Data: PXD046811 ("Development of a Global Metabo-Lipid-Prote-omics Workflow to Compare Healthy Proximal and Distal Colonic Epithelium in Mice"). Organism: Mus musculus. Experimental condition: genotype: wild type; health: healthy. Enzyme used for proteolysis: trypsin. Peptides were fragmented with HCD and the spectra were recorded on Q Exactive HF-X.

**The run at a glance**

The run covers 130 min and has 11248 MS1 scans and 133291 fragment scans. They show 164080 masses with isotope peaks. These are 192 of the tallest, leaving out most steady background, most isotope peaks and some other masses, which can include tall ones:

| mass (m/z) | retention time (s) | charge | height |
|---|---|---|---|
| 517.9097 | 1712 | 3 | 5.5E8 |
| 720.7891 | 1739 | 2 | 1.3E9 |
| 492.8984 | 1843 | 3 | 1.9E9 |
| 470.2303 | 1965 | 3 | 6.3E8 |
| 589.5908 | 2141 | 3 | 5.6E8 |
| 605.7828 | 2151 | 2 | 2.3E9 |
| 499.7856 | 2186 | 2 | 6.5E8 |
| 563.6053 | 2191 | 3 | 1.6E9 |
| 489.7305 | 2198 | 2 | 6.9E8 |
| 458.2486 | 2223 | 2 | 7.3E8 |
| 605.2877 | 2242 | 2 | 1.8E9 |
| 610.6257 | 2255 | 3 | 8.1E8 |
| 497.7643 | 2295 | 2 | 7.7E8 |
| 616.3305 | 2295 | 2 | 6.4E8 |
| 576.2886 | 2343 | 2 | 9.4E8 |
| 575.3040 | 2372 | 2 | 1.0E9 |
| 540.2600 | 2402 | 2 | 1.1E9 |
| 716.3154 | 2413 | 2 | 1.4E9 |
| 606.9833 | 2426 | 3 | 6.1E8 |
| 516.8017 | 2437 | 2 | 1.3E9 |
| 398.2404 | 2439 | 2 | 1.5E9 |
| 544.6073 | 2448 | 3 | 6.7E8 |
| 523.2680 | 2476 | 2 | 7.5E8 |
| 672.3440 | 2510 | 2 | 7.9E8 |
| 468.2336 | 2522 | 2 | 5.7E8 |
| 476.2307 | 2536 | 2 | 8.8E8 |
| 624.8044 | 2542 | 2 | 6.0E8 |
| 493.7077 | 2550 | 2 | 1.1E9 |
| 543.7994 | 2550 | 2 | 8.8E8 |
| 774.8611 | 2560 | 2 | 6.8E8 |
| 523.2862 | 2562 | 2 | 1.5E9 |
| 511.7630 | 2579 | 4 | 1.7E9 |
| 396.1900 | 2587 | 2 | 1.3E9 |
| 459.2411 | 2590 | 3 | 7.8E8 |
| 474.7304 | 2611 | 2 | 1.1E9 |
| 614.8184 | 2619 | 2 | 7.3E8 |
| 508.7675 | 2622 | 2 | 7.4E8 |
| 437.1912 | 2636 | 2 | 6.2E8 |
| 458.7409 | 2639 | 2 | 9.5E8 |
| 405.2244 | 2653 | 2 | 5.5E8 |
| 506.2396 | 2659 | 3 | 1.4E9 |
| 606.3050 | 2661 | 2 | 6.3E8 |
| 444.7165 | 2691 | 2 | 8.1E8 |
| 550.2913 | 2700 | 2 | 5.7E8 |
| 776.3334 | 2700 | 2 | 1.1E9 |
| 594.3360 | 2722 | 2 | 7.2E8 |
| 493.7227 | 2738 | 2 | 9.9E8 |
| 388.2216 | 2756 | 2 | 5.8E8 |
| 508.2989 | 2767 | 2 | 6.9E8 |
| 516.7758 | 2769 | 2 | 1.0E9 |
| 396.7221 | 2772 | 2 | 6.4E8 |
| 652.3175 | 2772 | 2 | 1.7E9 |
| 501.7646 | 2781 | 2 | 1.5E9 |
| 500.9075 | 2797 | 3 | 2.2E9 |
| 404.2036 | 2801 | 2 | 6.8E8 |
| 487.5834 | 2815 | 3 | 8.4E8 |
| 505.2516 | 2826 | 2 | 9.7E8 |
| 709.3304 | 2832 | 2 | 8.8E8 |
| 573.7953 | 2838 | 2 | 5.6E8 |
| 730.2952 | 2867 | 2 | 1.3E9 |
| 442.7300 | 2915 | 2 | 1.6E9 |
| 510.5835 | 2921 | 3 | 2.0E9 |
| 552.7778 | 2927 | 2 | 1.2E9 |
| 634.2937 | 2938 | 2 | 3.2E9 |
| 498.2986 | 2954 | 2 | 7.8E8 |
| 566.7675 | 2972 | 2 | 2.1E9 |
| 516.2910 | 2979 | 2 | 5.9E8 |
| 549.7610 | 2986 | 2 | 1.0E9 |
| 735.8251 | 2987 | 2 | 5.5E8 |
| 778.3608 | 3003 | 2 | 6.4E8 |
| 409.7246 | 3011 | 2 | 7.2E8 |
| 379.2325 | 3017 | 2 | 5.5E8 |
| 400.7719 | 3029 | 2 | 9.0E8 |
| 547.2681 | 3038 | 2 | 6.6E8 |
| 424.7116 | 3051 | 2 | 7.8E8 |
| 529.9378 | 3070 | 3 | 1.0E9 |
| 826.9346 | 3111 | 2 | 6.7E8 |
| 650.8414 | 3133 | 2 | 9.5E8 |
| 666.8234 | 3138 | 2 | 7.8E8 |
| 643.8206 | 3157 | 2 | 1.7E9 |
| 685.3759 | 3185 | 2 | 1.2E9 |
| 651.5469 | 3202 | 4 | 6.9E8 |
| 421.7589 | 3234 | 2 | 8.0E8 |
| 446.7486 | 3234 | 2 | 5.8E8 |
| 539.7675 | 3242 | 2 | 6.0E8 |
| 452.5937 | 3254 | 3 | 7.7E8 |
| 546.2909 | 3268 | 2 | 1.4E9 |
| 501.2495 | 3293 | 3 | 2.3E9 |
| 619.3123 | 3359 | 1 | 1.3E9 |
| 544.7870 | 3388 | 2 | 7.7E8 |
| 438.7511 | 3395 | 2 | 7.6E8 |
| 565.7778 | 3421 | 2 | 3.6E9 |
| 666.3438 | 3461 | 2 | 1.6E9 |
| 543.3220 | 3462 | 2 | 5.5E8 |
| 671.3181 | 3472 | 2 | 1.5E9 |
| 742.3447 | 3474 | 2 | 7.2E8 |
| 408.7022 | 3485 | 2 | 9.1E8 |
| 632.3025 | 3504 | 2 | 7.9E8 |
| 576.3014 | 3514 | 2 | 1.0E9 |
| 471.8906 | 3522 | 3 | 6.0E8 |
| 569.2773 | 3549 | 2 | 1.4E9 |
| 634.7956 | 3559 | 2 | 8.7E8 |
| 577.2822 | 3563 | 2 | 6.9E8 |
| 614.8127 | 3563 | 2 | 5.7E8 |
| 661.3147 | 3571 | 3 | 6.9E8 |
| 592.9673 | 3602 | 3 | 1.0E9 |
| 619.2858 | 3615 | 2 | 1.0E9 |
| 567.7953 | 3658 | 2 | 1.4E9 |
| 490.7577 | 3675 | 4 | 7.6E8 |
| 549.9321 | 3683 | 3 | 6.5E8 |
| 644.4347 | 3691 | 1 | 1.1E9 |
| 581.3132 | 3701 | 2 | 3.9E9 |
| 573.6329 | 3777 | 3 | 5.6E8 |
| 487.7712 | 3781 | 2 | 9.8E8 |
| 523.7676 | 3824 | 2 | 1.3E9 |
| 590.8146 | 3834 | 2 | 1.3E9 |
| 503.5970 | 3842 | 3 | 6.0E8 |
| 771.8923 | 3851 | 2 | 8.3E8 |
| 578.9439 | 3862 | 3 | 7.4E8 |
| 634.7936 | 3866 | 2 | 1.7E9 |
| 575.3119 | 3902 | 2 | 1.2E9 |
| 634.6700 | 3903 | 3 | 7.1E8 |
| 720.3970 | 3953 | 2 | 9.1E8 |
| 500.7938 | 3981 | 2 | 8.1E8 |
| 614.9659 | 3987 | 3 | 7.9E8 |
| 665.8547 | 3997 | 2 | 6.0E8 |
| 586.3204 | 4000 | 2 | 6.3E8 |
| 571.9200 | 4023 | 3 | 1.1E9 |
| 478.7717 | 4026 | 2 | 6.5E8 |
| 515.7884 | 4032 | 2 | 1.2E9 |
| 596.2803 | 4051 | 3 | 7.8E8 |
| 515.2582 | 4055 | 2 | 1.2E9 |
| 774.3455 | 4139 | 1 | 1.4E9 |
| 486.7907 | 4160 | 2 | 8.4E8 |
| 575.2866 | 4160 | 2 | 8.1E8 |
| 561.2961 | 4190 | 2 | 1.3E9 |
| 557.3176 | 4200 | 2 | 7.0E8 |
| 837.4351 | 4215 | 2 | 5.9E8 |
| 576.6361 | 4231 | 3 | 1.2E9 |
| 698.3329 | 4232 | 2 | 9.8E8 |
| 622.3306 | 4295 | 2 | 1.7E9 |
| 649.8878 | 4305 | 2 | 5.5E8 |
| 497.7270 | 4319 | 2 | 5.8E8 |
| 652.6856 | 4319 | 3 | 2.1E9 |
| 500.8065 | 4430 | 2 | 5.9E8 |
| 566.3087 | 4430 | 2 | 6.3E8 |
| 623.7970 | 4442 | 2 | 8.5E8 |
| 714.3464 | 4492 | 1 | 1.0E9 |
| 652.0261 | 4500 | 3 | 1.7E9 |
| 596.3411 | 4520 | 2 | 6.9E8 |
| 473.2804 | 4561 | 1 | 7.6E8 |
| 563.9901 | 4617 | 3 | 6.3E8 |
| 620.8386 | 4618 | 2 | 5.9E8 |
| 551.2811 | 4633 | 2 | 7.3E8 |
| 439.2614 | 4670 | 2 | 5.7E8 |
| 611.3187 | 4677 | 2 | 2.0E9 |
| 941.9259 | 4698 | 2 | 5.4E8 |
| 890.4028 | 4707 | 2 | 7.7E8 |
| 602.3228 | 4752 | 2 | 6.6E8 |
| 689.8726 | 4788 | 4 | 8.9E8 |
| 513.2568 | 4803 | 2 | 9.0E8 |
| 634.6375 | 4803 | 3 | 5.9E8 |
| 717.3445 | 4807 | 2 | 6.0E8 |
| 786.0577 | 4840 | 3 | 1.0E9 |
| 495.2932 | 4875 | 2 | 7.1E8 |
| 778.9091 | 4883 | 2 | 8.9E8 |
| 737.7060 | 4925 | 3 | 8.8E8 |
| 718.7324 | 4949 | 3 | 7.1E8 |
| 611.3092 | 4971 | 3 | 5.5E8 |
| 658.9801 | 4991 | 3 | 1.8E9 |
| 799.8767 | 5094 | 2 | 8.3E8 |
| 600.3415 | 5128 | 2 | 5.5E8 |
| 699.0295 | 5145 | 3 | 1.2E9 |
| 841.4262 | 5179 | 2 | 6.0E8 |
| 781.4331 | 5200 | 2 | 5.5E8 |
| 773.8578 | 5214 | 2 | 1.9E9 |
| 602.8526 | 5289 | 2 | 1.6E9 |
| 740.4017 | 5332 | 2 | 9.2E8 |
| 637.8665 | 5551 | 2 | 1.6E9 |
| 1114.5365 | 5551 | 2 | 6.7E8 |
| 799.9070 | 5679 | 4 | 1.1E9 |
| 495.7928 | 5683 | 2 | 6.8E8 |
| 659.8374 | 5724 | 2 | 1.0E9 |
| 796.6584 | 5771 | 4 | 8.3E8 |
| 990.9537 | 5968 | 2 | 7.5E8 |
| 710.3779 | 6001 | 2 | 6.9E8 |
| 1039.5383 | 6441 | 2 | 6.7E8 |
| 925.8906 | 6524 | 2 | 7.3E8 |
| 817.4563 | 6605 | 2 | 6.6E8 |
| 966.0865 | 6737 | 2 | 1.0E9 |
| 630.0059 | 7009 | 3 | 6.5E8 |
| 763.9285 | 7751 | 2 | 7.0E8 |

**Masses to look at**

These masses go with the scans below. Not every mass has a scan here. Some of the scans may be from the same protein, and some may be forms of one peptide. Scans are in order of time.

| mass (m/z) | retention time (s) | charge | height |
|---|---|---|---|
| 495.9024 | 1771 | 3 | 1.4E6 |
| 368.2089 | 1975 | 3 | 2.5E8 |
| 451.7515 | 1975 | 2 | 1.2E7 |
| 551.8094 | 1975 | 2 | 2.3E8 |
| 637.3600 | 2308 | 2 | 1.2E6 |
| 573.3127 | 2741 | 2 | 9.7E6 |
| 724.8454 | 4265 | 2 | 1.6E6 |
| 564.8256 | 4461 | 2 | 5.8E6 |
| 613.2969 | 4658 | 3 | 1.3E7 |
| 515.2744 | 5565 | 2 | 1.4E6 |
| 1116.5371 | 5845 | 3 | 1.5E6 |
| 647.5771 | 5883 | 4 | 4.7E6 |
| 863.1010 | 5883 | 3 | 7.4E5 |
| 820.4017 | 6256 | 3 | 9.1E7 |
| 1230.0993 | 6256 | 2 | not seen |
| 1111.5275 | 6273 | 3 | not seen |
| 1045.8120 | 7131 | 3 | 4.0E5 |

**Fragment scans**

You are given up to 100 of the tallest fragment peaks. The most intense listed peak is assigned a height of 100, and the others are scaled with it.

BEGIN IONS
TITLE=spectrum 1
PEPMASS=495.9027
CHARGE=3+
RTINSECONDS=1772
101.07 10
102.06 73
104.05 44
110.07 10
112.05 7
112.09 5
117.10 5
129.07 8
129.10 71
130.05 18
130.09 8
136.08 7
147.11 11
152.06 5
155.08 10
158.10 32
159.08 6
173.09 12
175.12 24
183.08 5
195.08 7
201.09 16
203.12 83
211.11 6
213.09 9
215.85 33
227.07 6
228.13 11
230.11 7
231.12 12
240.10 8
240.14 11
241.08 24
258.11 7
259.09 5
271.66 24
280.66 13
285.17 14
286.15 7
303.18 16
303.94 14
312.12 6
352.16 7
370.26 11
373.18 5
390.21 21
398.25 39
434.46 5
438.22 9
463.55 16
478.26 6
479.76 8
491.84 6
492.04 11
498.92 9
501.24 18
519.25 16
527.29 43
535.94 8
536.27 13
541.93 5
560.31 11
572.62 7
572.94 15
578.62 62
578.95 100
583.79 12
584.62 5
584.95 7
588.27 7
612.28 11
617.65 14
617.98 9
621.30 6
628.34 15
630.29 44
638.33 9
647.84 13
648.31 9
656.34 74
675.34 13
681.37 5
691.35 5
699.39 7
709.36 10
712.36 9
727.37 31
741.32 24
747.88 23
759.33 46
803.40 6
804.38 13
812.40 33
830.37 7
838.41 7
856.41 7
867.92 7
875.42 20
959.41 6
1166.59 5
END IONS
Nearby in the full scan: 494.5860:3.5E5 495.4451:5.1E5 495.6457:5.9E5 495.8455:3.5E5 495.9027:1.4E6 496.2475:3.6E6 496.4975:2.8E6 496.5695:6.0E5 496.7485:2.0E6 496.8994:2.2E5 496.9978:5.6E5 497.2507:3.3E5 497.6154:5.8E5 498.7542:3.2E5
Fragment annotation: y1 (175.12); y2 (303.18); y3 (390.21); y4 (519.25); y5 (630.29); y6 (759.33); y7 (830.37); y8 (959.41); b2 (285.17); b3 (398.25); b4 (527.29); b5 (656.34); b6 (727.37); b7 (856.41); y2-NH3 (286.15); y3-NH3 (373.18); y4-H2O (501.24); y5-H2O (612.28); y6-H2O (741.32); b5-H2O (638.33); b6-H2O (709.36); b7-H2O (838.41); a3 (370.26); int AEE[-18.0106] (312.12); imm(Q) (101.07); imm(E) (102.06); imm(R-NH3) (112.09)
Leading candidate: RQLEEAEE[-18.0106]ESQR
Match probability: 80%
Also possible: RQLEEAEEE[-18.0106]SQR, probability 5%
Positional isomers that this scan does not fully resolve.

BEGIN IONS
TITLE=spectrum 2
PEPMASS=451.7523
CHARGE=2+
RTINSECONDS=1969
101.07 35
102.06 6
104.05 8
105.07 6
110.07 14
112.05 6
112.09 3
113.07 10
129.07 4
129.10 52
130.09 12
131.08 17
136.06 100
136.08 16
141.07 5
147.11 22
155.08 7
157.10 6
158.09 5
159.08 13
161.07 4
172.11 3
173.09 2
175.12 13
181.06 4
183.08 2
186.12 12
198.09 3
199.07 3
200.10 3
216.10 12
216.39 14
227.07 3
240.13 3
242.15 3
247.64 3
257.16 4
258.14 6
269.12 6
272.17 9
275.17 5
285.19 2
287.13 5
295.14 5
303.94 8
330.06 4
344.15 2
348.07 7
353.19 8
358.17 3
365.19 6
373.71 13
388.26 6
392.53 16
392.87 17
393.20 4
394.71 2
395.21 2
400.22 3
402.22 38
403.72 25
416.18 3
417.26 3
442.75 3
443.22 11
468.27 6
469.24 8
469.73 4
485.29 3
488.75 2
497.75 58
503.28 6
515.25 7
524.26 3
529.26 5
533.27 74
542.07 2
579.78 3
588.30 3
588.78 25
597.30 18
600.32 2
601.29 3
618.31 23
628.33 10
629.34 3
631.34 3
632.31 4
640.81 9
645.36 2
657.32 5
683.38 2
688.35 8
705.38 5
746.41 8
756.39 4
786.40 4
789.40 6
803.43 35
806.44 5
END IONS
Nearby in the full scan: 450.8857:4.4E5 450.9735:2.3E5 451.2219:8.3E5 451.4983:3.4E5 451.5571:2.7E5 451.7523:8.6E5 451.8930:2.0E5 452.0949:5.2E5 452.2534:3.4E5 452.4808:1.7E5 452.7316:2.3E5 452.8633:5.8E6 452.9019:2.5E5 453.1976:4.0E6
Fragment annotation: y1 (147.11); y2 (275.17); y3 (388.26); y4 (503.28); y5 (618.31); y6 (746.41); y6(2+) (373.71); y7 (803.43); y7(2+) (402.22); b2 (157.10); b3 (285.19); b4 (400.22); b5 (515.25); b6 (628.33); b7 (756.39); y1-NH3 (130.09); y2-H2O (257.16); y2-NH3 (258.14); y5-NH3 (601.29); y6-NH3(2+) (365.19); y7-NH3 (786.40); a2 (129.10); precursor-H2O(2+) (442.75); imm(Q) (101.07)
Leading candidate: VGKDDIQK
Match probability: 99%

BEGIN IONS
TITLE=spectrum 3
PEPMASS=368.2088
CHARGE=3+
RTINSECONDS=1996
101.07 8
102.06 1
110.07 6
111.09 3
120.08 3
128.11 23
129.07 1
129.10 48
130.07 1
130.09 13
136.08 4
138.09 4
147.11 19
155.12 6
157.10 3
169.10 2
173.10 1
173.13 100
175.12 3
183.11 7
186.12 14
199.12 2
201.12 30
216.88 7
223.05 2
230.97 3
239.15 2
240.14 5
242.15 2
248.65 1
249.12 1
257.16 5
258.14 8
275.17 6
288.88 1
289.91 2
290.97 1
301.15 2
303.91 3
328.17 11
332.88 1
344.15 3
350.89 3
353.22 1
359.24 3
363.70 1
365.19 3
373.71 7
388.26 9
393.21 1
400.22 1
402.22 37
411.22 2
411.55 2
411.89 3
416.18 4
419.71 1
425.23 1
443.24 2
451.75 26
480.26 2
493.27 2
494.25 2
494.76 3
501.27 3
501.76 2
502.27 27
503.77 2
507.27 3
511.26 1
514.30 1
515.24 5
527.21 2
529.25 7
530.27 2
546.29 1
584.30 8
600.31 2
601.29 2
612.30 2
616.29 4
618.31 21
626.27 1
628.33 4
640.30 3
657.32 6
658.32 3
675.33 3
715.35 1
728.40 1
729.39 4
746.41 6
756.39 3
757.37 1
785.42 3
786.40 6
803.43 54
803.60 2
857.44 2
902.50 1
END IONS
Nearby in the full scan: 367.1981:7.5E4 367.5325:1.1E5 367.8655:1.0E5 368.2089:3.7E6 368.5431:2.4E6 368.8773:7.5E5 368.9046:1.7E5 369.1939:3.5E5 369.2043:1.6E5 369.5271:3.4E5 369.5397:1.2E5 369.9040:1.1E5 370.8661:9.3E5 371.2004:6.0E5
Against scan 2, this peptide measures about 200.11 Da heavier. The two peak together, so the shorter may have broken off the longer in the ion source. Recurring here: scan 2's y1, y2, y3, y5, y6, y6(2+), y7 and y7(2+). Shifted by that mass: scan 2's b5 to 715.35 (b7 here).
Fragment annotation: y1 (147.11); y2 (275.17); y2(2+) (138.09); y3 (388.26); y5 (618.31); y6 (746.41); y6(2+) (373.71); y7 (803.43); y7(2+) (402.22); y8 (902.50); y8(2+) (451.75); y9(2+) (502.27); b2 (201.12); b7 (715.35); y1-H2O (129.10); y1-NH3 (130.09); y2-H2O (257.16); y2-NH3 (258.14); y5-H2O (600.31); y6-H2O (728.40); y6-NH3(2+) (365.19); y7-H2O (785.42); y7-NH3 (786.40); y7-H2O(2+) (393.21); y8-NH3(2+) (443.24); y9-H2O(2+) (493.27); b2-H2O (183.11); a2 (173.13); int VG (157.10); int GK (186.12); int IQ (242.15); int GKD (301.15); int DDI (344.15); int GKDD (416.18); imm(Q) (101.07)
Leading candidate: VTVGKDDIQK
Match probability: 99%

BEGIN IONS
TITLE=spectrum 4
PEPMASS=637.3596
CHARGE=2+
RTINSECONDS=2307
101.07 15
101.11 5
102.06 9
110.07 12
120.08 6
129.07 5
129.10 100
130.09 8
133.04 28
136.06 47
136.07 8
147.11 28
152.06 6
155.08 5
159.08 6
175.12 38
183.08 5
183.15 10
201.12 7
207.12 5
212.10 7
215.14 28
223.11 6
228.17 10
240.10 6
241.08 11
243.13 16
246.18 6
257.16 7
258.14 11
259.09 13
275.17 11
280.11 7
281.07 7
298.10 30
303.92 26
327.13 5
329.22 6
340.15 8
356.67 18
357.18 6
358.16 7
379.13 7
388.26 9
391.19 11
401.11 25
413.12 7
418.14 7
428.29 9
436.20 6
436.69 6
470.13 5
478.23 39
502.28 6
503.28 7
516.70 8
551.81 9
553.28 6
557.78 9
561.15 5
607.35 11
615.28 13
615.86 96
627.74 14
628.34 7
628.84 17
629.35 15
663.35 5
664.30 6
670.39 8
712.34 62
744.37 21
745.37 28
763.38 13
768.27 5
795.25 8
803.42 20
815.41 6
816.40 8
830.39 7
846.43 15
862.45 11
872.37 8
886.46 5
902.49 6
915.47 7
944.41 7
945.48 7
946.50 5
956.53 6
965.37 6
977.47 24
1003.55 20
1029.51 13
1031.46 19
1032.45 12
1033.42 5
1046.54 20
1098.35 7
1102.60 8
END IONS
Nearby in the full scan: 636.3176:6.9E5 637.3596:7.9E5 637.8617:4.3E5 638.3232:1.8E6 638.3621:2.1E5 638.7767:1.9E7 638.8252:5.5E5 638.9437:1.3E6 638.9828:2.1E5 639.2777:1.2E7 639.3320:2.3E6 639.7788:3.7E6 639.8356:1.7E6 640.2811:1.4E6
Fragment annotation: y1 (147.11); y2 (275.17); y3 (388.26); y4 (503.28); y7 (846.43); y8 (945.48); y9 (1046.54); b2 (228.17); b3 (329.22); b4 (428.29); b8 (886.46); y1-H2O (129.10); y1-NH3 (130.09); y2-H2O (257.16); y2-NH3 (258.14); y9-NH3 (1029.51); a1 (101.11); precursor-NH3(2+) (628.84); imm(Q) (101.07)
Leading candidate: KVTVGK[+43.0058]DDIQK
Match probability: 20%
Also possible: K[+43.0058]VTVGKDDIQK, probability 20%
Positional isomers that this scan does not fully resolve.

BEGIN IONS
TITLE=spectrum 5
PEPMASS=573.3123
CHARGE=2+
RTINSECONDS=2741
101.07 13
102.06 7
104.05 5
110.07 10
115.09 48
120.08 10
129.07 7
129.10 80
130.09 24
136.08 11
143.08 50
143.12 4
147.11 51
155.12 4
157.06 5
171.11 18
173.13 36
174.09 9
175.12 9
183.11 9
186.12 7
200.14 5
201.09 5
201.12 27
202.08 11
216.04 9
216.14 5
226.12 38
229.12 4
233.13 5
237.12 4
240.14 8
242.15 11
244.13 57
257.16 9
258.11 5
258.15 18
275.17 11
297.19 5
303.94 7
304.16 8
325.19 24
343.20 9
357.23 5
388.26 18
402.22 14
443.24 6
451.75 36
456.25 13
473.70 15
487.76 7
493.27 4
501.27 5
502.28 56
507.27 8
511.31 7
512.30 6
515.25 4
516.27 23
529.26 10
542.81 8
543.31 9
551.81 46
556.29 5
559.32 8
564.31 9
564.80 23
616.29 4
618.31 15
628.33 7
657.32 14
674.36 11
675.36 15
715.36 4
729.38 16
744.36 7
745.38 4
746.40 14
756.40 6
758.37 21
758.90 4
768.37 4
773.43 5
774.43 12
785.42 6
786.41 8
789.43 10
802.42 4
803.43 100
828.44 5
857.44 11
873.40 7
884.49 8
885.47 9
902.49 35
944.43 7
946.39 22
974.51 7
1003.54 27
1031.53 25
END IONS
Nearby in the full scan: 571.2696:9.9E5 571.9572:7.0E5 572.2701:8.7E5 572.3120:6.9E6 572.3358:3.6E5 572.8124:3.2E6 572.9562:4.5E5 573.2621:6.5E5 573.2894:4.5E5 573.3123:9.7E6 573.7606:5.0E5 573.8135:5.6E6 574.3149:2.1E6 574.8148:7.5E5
Relative to scan 3, this peptide measures about 43.01 Da heavier. The peaks in common include that scan's y3, y5, y6, y7, y7(2+), y8, y8(2+) and y9(2+). Shifted by that mass: that scan's b2 to 244.13, b7 to 758.37.
Fragment annotation: y1 (147.11); y2 (275.17); y3 (388.26); y5 (618.31); y6 (746.40); y7 (803.43); y7(2+) (402.22); y8 (902.49); y8(2+) (451.75); y9 (1003.54); y9(2+) (502.28); b1 (143.08); b2 (244.13); b3 (343.20); b7 (758.37); y1-H2O (129.10); y1-NH3 (130.09); y2-H2O (257.16); y2-NH3 (258.15); y6-NH3 (729.38); y7-NH3 (786.41); y8-H2O (884.49); y8-NH3 (885.47); y8-NH3(2+) (443.24); y9-H2O(2+) (493.27); b2-H2O (226.12); b3-H2O (325.19); a1 (115.09); a2 (216.14); precursor-NH3(2+) (564.80); int TV-CO (173.13); int TV-H2O (183.11); int GK (186.12); int TV (201.12); int DI (229.12); int IQ (242.15); imm(Q) (101.07)
Leading candidate: [+43.0058]-VTVGKDDIQK
Match probability: 90%

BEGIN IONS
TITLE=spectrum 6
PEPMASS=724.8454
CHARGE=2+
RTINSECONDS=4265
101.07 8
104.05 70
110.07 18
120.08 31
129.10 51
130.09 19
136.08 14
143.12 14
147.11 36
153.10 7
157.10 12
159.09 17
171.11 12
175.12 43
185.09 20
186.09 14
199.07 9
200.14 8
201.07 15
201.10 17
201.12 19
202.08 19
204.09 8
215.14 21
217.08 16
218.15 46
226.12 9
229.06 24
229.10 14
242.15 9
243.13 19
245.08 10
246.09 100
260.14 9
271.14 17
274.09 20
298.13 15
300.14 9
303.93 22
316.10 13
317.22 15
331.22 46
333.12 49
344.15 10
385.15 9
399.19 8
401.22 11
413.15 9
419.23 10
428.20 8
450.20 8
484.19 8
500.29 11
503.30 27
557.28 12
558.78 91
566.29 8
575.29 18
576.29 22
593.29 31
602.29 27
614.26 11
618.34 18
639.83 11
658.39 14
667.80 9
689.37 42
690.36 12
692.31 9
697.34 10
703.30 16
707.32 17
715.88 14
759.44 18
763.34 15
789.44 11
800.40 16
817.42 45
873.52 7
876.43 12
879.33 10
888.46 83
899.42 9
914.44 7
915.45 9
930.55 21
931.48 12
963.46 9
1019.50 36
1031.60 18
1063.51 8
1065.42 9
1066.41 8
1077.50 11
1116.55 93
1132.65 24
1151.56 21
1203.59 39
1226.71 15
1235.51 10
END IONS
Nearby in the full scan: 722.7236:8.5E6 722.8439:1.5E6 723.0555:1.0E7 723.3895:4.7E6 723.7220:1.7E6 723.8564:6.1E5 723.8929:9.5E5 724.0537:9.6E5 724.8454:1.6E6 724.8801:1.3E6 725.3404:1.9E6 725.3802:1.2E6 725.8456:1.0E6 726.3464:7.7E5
Fragment annotation: y1 (147.11); y2 (218.15); y3 (317.22); y4 (503.30); y6 (689.37); y7 (817.42); y8 (888.46); y9 (1019.50); y10 (1116.55); y10(2+) (558.78); y11 (1203.59); y11(2+) (602.29); b2 (246.09); b3 (333.12); y1-H2O (129.10); y1-NH3 (130.09); y2-H2O (200.14); y2-NH3 (201.12); y7-NH3 (800.40); y11-H2O(2+) (593.29); b2-NH3 (229.06); b3-NH3 (316.10); b4-NH3 (413.15); int VA-CO (143.12); int SP-CO (157.10); int VA (171.11); int SP (185.09); int PM-CO (201.10); int NS (202.08); int PM (229.10); int AQA (271.14); int PMA (300.14); int PMAQ (428.20); int PMAQAD (614.26); imm(Q) (101.07); imm(M) (104.05); imm(W) (159.09)
Leading candidate: MNSPMAQADWVAK
Match probability: 90%

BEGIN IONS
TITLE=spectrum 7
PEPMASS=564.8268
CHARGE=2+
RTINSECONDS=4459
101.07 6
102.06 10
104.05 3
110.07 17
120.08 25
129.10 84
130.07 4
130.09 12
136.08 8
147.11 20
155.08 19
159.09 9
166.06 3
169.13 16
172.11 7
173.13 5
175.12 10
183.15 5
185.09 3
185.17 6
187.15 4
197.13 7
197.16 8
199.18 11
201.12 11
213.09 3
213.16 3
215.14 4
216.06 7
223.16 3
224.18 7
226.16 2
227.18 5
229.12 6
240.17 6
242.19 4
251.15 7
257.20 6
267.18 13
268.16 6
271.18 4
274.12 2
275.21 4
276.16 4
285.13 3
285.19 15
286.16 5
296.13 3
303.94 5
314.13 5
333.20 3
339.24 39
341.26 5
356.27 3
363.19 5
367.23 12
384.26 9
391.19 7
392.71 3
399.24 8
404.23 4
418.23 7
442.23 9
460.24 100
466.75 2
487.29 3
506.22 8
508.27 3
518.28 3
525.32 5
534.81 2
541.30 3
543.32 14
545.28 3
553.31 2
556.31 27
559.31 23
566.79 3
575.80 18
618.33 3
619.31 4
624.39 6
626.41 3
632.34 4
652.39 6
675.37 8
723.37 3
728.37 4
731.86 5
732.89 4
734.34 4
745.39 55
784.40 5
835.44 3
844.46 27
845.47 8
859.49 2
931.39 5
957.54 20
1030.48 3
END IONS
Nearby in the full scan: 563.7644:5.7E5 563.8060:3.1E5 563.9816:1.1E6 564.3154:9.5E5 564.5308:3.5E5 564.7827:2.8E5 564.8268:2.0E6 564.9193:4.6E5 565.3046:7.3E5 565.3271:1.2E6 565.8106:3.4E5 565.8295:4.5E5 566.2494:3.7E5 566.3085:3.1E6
Fragment annotation: y1 (147.11); y2 (276.16); y3 (363.19); y4 (460.24); y5 (559.31); y6 (745.39); y7 (844.46); y8 (957.54); b1 (172.11); b2 (285.19); b3 (384.26); y1-H2O (129.10); y1-NH3 (130.09); y4-H2O (442.23); y5-H2O (541.30); b2-H2O (267.18); b2-NH3 (268.16); b3-NH3 (367.23); b4-NH3 (553.31); a2 (257.20); a3 (356.27); precursor-NH3(2+) (556.31); int VP-CO (169.13); int PS (185.09); int LV-CO (185.17); int VP (197.13); int LV (213.16); int PSE-H2O (296.13); int PSE (314.13); int LVW (399.24); imm(E) (102.06); imm(W) (159.09)
Leading candidate: [+43.0058]-KLVWVPSEK
Match probability: 80%
Also possible: K[+43.0058]LVWVPSEK, probability 10%
Positional isomers that this scan does not fully resolve.

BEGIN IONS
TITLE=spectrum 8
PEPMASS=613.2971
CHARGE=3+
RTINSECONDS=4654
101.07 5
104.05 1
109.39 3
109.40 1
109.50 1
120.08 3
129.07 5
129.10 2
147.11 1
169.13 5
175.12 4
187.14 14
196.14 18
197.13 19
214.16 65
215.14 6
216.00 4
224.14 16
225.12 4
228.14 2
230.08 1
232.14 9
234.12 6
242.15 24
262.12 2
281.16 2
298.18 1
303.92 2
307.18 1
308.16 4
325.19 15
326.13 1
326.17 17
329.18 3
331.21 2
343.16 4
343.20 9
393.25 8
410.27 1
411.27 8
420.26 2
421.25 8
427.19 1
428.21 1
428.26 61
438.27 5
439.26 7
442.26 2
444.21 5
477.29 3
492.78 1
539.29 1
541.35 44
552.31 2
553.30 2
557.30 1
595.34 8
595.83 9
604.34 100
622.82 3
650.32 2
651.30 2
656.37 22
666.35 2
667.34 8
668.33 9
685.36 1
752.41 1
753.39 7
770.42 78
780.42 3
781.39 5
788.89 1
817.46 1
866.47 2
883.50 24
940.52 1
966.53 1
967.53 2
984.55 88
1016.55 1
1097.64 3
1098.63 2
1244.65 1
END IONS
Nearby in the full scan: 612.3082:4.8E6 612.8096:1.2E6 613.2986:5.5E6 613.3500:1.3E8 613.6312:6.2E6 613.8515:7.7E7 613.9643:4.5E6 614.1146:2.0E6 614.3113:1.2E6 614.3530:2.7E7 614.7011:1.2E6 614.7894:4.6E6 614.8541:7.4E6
Fragment annotation: y1 (147.11); y7 (817.46); y9 (1016.55); y11 (1244.65); y11(2+) (622.82); y12(2+) (666.35); y14(2+) (788.89); b2 (262.12); y1-H2O (129.10); a2 (234.12); imm(Q) (101.07); imm(M) (104.05); imm(F) (120.08)
Leading candidate: NFMNSPMAQADWVAKK
Match probability: 90%

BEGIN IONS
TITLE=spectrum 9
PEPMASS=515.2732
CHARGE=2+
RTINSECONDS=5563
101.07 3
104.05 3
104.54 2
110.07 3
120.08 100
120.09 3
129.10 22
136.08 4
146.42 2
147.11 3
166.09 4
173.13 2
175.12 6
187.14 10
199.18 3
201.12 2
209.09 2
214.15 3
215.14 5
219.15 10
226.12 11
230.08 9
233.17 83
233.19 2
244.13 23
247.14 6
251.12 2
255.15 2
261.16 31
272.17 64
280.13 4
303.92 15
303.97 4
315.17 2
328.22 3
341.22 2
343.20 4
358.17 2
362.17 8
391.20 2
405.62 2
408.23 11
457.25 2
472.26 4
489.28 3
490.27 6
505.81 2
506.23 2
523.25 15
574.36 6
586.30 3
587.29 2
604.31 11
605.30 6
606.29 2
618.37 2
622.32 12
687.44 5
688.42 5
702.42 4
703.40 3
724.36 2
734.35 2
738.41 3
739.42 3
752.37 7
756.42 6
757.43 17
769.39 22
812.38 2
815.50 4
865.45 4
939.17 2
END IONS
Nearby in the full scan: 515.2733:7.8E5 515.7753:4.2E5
Fragment annotation: y1 (166.09); y2 (280.13); y4 (523.25); y6 (769.39); b2 (261.16); b3 (408.23); b5 (622.32); y3-NH3 (391.20); y4-NH3 (506.23); y5-NH3 (605.30); y6-NH3 (752.37); y7-NH3 (865.45); b4-H2O (489.28); b5-H2O (604.31); a2 (233.17); int FV-CO (219.15); int DK (244.13); int FV (247.14); int VDK (343.20); int DKN (358.17); int FVD (362.17); int FVDK (490.27); imm(F) (120.08)
Leading candidate: FLFVDKNF
Match probability: 99%

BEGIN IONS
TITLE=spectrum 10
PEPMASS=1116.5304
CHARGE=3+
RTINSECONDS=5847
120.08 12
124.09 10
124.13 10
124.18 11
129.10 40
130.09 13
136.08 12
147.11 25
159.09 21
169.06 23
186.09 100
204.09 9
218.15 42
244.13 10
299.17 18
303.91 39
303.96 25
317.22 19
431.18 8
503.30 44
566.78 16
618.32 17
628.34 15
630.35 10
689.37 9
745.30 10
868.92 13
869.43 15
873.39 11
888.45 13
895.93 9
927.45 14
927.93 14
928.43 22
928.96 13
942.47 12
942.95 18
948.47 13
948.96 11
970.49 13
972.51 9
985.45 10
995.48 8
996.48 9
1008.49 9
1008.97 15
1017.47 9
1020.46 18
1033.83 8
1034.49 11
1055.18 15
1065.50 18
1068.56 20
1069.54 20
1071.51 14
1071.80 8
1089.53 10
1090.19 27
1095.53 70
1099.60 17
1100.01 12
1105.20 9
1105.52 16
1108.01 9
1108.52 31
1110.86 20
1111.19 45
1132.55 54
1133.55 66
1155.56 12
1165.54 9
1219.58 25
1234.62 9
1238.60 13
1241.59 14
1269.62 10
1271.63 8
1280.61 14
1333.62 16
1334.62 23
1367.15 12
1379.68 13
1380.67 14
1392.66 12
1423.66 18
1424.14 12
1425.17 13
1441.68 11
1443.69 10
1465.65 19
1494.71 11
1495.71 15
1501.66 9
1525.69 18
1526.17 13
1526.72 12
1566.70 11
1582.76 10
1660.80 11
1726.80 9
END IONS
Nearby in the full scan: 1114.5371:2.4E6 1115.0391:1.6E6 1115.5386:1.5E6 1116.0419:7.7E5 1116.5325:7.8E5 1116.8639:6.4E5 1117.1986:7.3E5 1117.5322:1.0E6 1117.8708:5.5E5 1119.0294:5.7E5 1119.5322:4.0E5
Relative to scan 6, this peptide measures about 1898.89 Da heavier. The peaks in common include scan 6's y1, y2, y3, y4, y6 and y8.
Fragment annotation: y1 (147.11); y2 (218.15); y3 (317.22); y4 (503.30); y5 (618.32); y6 (689.37); y8 (888.45); y10 (1132.55); y10(2+) (566.78); y11 (1219.58); y12 (1333.62); y16(2+) (927.45); y18(2+) (1034.49); y19(2+) (1108.01); b2 (186.09); b3 (299.17); b7 (745.30); b8 (873.39); b9 (1020.46); b10 (1133.55); b11 (1280.61); b12 (1379.68); b13 (1494.71); b15(2+) (868.92); b16(2+) (942.47); b19(2+) (1108.52); y1-H2O (129.10); y1-NH3 (130.09); y9-H2O (1017.47); y12-CH4SO (1269.62); y20-H2O(2+) (1155.56); b2-NH3 (169.06); b19-NH3(2+) (1100.01); precursor-NH3(3+) (1110.86); int DK (244.13); int LSDD (431.18); imm(F) (120.08); imm(W) (159.09); b15(2+) 13C (869.43); precursor-NH3(3+) 13C (1111.19); y12 13C (1334.62); b13 13C (1495.71)
Leading candidate: GQLSDDEKFLFVDKNFMNSPM[+15.9949]AQADWVAK
Match probability: 99%

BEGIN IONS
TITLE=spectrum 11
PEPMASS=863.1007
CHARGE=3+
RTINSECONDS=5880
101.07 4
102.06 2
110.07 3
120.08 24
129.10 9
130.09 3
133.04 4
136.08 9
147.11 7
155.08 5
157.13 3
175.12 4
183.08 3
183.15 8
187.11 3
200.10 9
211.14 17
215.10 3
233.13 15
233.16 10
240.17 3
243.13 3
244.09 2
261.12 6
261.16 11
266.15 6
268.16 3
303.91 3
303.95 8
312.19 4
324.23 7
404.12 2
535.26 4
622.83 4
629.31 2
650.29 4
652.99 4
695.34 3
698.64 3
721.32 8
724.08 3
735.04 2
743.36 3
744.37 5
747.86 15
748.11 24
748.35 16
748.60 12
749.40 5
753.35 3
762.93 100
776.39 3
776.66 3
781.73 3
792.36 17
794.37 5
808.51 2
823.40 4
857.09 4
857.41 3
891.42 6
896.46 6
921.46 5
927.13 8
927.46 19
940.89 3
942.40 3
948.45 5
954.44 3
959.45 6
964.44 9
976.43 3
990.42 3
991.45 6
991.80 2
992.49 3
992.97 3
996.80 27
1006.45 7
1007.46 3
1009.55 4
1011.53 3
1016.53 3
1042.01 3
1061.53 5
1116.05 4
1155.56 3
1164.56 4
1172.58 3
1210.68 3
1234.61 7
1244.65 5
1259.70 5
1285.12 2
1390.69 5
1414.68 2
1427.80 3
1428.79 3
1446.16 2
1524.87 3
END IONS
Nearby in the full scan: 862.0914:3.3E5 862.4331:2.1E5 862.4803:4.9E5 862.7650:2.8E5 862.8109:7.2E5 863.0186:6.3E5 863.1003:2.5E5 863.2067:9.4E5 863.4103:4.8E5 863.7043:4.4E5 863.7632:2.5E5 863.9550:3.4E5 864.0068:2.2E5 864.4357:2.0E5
Against scan 8, the neutral mass is about 749.41 Da heavier. Recurring here: scan 8's y1, y9, y11 and y11(2+). Moved by the same mass: that scan's b2 to 1011.53 (b8 here).
Fragment annotation: y1 (147.11); y9 (1016.53); y11 (1244.65); y11(2+) (622.83); b2 (261.16); b8 (1011.53); b16(2+) (921.46); y1-H2O (129.10); y1-NH3 (130.09); y20-NH3(2+) (1155.56); a2 (233.16); precursor-H2O(3+) (857.09); precursor-NH3(3+) (857.41); imm(Q) (101.07); imm(F) (120.08)
Leading candidate: FLFVDKNFMNSPMAQADWVAKK
Match probability: 90%
Likely interfering peptide: LFQEEFPGIPYPPDAAVEC[+57.0215]HRGEC[+57.0215]QSEGVLFFQGNRK/5 at m/z 862.61, with b6 (794.37); b7 (891.42); b8 (948.45); b9 (1061.53)

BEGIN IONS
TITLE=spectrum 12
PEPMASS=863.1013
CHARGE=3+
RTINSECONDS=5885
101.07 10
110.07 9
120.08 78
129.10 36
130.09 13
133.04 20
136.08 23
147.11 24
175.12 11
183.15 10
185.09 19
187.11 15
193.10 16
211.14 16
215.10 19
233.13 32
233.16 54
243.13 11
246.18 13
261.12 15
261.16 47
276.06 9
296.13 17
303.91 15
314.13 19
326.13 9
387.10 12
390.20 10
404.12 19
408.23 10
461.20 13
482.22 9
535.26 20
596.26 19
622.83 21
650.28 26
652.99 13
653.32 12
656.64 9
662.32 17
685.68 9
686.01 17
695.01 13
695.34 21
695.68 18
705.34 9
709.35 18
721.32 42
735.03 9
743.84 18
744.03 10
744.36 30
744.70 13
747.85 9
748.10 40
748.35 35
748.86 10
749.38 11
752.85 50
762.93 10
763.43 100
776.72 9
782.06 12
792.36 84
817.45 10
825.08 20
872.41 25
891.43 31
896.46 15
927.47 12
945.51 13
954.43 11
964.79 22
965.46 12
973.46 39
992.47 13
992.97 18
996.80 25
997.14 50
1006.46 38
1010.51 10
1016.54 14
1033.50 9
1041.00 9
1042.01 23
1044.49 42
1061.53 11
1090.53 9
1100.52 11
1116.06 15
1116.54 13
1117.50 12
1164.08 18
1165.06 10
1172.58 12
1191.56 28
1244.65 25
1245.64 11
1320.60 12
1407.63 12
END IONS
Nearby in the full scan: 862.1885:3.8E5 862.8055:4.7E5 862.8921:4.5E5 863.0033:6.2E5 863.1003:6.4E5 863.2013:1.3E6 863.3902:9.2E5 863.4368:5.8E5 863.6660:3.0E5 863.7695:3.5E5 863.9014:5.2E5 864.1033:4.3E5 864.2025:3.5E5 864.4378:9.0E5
Same precursor as scan 11 and at about the same time. Recurring here: that scan's b2, y1, y9, y11 and y11(2+).
Fragment annotation: y1 (147.11); y7 (817.45); y8 (945.51); y9 (1016.54); y11 (1244.65); y11(2+) (622.83); y18(2+) (1041.00); y19(2+) (1090.53); y20(2+) (1164.08); b2 (261.16); b3 (408.23); y1-H2O (129.10); y1-NH3 (130.09); a2 (233.16); imm(Q) (101.07); imm(F) (120.08)
Leading candidate: FLFVDKNFMNSPMAQADWVAKK
Match probability: 90%
Likely interfering peptide: GYPSEFATYLNFC[+57.0215]R/2 at m/z 862.89, with y1 (175.12); y3 (482.22); y4 (596.26); y5 (709.35); y6 (872.41); y7 (973.46); y8 (1044.49); y9 (1191.56); y11 (1407.63)

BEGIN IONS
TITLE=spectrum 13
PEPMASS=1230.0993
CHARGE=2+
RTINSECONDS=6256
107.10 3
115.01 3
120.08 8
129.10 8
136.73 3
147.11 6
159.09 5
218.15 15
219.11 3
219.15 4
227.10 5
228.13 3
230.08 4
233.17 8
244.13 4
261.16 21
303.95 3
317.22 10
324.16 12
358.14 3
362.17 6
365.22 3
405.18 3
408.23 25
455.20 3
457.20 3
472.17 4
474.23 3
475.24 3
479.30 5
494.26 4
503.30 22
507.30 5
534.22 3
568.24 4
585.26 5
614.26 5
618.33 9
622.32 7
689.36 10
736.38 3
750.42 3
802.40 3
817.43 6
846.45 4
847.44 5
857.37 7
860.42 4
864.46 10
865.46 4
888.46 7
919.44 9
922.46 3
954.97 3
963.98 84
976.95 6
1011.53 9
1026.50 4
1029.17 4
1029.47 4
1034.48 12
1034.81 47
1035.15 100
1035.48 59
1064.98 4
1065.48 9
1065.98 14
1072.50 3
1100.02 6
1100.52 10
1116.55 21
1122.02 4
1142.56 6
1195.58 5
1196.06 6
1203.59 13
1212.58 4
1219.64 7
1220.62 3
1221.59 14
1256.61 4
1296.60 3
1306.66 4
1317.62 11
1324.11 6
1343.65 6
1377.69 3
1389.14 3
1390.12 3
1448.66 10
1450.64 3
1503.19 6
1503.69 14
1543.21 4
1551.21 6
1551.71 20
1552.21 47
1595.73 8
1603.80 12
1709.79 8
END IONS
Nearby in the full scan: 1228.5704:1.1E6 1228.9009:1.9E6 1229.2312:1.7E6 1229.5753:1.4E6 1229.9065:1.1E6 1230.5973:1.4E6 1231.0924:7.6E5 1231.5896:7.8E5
Against scan 11, the neutral mass is about 128.10 Da lighter. The peaks in common include that scan's b2, b8 and y1. Shifted by that mass: that scan's y11 to 1116.55 (y10 here).
Fragment annotation: y1 (147.11); y2 (218.15); y3 (317.22); y4 (503.30); y5 (618.33); y6 (689.36); y7 (817.43); y8 (888.46); y10 (1116.55); y11 (1203.59); y12 (1317.62); y13 (1448.66); y14 (1595.73); y15 (1709.79); y16(2+) (919.44); y17(2+) (976.95); y18(2+) (1026.50); y19(2+) (1100.02); b2 (261.16); b3 (408.23); b4 (507.30); b5 (622.32); b6 (750.42); b7 (864.46); b8 (1011.53); b9 (1142.56); b10 (1256.61); b11 (1343.65); y1-H2O (129.10); b7-H2O (846.45); b7-NH3 (847.44); a2 (233.17); a4 (479.30); precursor-NH3(2+) (1221.59); int FVD (362.17); int PMAQAD (614.26); imm(F) (120.08); imm(W) (159.09); y19(2+) 13C (1100.52)
Leading candidate: FLFVDKNFMNSPMAQADWVAK
Match probability: 99%

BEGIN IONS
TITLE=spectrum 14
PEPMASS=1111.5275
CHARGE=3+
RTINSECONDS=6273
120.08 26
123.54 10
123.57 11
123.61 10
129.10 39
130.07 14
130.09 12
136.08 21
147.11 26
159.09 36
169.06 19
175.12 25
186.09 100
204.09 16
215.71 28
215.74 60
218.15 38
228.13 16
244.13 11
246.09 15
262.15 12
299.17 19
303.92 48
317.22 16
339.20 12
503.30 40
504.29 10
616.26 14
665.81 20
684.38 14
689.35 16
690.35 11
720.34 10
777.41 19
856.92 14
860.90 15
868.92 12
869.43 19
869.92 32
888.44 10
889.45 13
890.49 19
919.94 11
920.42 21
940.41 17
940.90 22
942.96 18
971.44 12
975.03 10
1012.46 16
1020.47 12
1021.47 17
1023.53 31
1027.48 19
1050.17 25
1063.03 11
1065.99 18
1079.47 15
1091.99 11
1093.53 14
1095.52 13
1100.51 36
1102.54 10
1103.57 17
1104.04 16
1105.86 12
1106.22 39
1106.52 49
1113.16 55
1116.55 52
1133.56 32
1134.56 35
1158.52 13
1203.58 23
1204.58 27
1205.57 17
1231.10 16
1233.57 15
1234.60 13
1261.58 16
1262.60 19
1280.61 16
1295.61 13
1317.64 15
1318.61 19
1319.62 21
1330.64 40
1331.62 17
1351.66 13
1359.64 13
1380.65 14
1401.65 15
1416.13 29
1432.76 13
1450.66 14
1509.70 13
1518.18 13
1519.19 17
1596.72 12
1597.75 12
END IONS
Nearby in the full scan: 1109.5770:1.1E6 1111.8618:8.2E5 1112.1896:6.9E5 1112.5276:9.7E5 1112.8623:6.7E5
Relative to scan 10, the neutral mass is about 15.01 Da lighter. Recurring here: scan 10's b9, b10, b11, b15(2+), y1, y2, y3 and y4. Moved by the same mass, divided by the ion's charge: that scan's y12 to 1318.61, y16(2+) to 919.94, y19(2+) to 1100.51.
Fragment annotation: y1 (147.11); y2 (218.15); y3 (317.22); y4 (503.30); y6 (689.35); y10 (1116.55); y11 (1203.58); y12 (1318.61); y14 (1596.72); y16(2+) (919.94); y19(2+) (1100.51); b2 (186.09); b3 (299.17); b6 (616.26); b9 (1020.47); b10 (1133.56); b11 (1280.61); b12(2+) (690.35); b15(2+) (868.92); y1-H2O (129.10); y1-NH3 (130.09); y19-NH3(2+) (1091.99); b2-NH3 (169.06); b11-H2O (1262.60); precursor-NH3(3+) (1105.86); imm(F) (120.08); imm(W) (159.09); b10 13C (1134.56); y11 13C (1204.58); y12 13C (1319.62)
Leading candidate: GQLSDDEKFLFVDKNFMN[+0.9840]SPMAQADWVAK
Match probability: 70%
Also possible: GQLSDDEKFLFVDKN[+0.9840]FMNSPMAQADWVAK, probability 25%
Positional isomers that this scan does not fully resolve.

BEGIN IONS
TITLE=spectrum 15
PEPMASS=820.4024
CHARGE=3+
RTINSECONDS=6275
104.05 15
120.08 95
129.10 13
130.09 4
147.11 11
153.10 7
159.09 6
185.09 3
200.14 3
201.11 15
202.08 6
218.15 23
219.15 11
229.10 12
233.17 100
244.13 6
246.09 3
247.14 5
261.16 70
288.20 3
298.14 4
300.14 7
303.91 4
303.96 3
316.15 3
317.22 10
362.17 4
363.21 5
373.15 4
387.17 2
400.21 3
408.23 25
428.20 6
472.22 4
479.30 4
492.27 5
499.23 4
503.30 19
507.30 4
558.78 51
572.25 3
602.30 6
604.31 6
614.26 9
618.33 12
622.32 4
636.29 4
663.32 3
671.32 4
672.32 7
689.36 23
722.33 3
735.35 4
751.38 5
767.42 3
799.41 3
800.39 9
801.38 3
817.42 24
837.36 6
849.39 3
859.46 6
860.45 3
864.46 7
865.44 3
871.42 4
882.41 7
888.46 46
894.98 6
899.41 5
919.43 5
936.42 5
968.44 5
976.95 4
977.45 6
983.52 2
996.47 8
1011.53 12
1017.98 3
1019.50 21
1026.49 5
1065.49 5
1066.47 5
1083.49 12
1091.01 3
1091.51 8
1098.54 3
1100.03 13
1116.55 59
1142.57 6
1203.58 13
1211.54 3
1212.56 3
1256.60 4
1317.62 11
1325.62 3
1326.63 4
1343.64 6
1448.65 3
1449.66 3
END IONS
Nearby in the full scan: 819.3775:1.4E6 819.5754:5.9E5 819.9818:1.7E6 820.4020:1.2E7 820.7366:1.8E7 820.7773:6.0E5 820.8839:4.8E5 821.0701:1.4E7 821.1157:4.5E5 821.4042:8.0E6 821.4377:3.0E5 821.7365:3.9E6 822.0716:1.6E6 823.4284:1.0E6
Same neutral mass as scan 13, in a different charge state and at about the same time. Shared peaks include that scan's y7, y8, y10, y11, y12, y17(2+), y18(2+) and y19(2+).
Fragment annotation: y1 (147.11); y2 (218.15); y3 (317.22); y4 (503.30); y5 (618.33); y6 (689.36); y7 (817.42); y8 (888.46); y9 (1019.50); y10 (1116.55); y10(2+) (558.78); y11 (1203.58); y11(2+) (602.30); y12 (1317.62); y17(2+) (976.95); y18(2+) (1026.49); y19(2+) (1100.03); b2 (261.16); b3 (408.23); b4 (507.30); b5 (622.32); b7 (864.46); b8 (1011.53); b9 (1142.57); b10 (1256.60); b11 (1343.64); b11(2+) (672.32); y1-H2O (129.10); y1-NH3 (130.09); y2-H2O (200.14); y7-H2O (799.41); y7-NH3 (800.39); y7-H2O(2+) (400.21); y10-H2O (1098.54); y17-NH3(2+) (968.44); y18-NH3(2+) (1017.98); y19-H2O(2+) (1091.01); y19-NH3(2+) (1091.51); b5-H2O (604.31); b11-NH3 (1326.63); b11-H2O(2+) (663.32); a2 (233.17); a4 (479.30); int SP (185.09); int PM-CO (201.11); int NS (202.08); int FV-CO (219.15); int PM (229.10); int DK (244.13); int MN (246.09); int FV (247.14); int PMA (300.14); int FVD (362.17); int SPMA (387.17); int PMAQ (428.20); int ADWV (472.22); int PMAQA (499.23); int PMAQAD (614.26); imm(M) (104.05); imm(F) (120.08); imm(W) (159.09); y17(2+) 13C (977.45)
Leading candidate: FLFVDKNFMNSPMAQADWVAK
Match probability: 99%

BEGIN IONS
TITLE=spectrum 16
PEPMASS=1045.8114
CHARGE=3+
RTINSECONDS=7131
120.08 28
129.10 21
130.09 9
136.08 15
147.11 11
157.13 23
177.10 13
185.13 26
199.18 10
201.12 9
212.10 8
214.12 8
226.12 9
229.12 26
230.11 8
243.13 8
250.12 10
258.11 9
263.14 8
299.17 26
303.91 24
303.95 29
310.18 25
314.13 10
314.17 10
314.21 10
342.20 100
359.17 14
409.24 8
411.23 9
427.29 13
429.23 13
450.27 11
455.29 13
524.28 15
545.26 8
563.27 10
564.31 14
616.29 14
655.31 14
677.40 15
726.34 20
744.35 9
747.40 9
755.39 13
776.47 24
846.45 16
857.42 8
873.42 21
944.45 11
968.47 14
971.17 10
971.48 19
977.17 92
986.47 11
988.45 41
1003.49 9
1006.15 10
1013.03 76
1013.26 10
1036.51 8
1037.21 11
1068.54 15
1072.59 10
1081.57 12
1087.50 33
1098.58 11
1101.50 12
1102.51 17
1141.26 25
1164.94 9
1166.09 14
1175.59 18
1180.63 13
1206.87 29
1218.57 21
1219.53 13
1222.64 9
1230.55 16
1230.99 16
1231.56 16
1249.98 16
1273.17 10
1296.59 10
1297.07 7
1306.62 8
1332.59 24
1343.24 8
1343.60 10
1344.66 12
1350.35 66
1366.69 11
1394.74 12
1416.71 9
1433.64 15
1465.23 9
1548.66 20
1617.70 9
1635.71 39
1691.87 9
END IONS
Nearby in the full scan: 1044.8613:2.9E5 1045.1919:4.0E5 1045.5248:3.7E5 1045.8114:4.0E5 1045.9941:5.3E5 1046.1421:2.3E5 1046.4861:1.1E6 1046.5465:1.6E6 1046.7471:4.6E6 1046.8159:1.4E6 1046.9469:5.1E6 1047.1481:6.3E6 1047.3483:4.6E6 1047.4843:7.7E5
Fragment annotation: y1 (147.11); y5 (563.27); y19(2+) (1102.51); y21(2+) (1231.56); y22(2+) (1297.07); b2 (185.13); b3 (314.17); b16(2+) (944.45); y1-H2O (129.10); y1-NH3 (130.09); y2-NH3 (201.12); y5-H2O (545.26); y6-H2O (616.29); y7-H2O (744.35); y8-H2O (857.42); y9-H2O (986.47); y10-H2O (1101.50); y11-H2O (1230.55); a2 (157.13)
Leading candidate: ALETQMEEMKTQ[-17.0265]LEELEDELQATEDAK
Match probability: 35%

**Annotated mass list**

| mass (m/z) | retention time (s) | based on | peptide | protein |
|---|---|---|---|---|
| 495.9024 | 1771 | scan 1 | RQLEEAEE[-18.0106]ESQR (site uncertain) | a variant or close relative of Myh11 |
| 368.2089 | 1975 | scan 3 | VTVGKDDIQK | Myh11 |
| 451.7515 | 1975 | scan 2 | VGKDDIQK | Myh11 |
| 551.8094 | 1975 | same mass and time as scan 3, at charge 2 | VTVGKDDIQK | Myh11 |
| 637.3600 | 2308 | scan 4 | KVTVGK[+43.0058]DDIQK (only a guess) | Myh11, if the peptide is right |
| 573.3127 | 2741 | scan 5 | [+43.0058]-VTVGKDDIQK | Myh11 |
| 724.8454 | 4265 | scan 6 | MNSPMAQADWVAK | Myh11 |
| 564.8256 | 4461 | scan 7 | [+43.0058]-KLVWVPSEK (site uncertain) | Myh11 |
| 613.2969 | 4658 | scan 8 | NFMNSPMAQADWVAKK | Myh11 |
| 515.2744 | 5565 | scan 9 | FLFVDKNF | Myh11 |
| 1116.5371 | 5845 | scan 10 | GQLSDDEKFLFVDKNFMNSPM[+15.9949]AQADWVAK | Myh11 |
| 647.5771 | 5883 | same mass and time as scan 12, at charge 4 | FLFVDKNFMNSPMAQADWVAKK | Myh11 |
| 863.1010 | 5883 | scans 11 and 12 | FLFVDKNFMNSPMAQADWVAKK | Myh11 |
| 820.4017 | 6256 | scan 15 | FLFVDKNFMNSPMAQADWVAK | Myh11 |
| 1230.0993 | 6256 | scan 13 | FLFVDKNFMNSPMAQADWVAK | Myh11 |
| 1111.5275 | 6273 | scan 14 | GQLSDDEKFLFVDKNFMN[+0.9840]SPMAQADWVAK (site uncertain) | Myh11 |
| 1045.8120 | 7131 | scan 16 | ALETQMEEMKTQ[-17.0265]LEELEDELQATEDAK (only a guess) | a variant or close relative of Myh11, if the peptide is right |

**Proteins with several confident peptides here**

- Scans 1, 2, 3, 5, 6, 7, 8, 9, 10, 11, 12, 13, 14 and 15: 10 peptides of Myosin-11 (Myh11, O08638) or of its close relatives. Scans 4 and 16 may belong here too.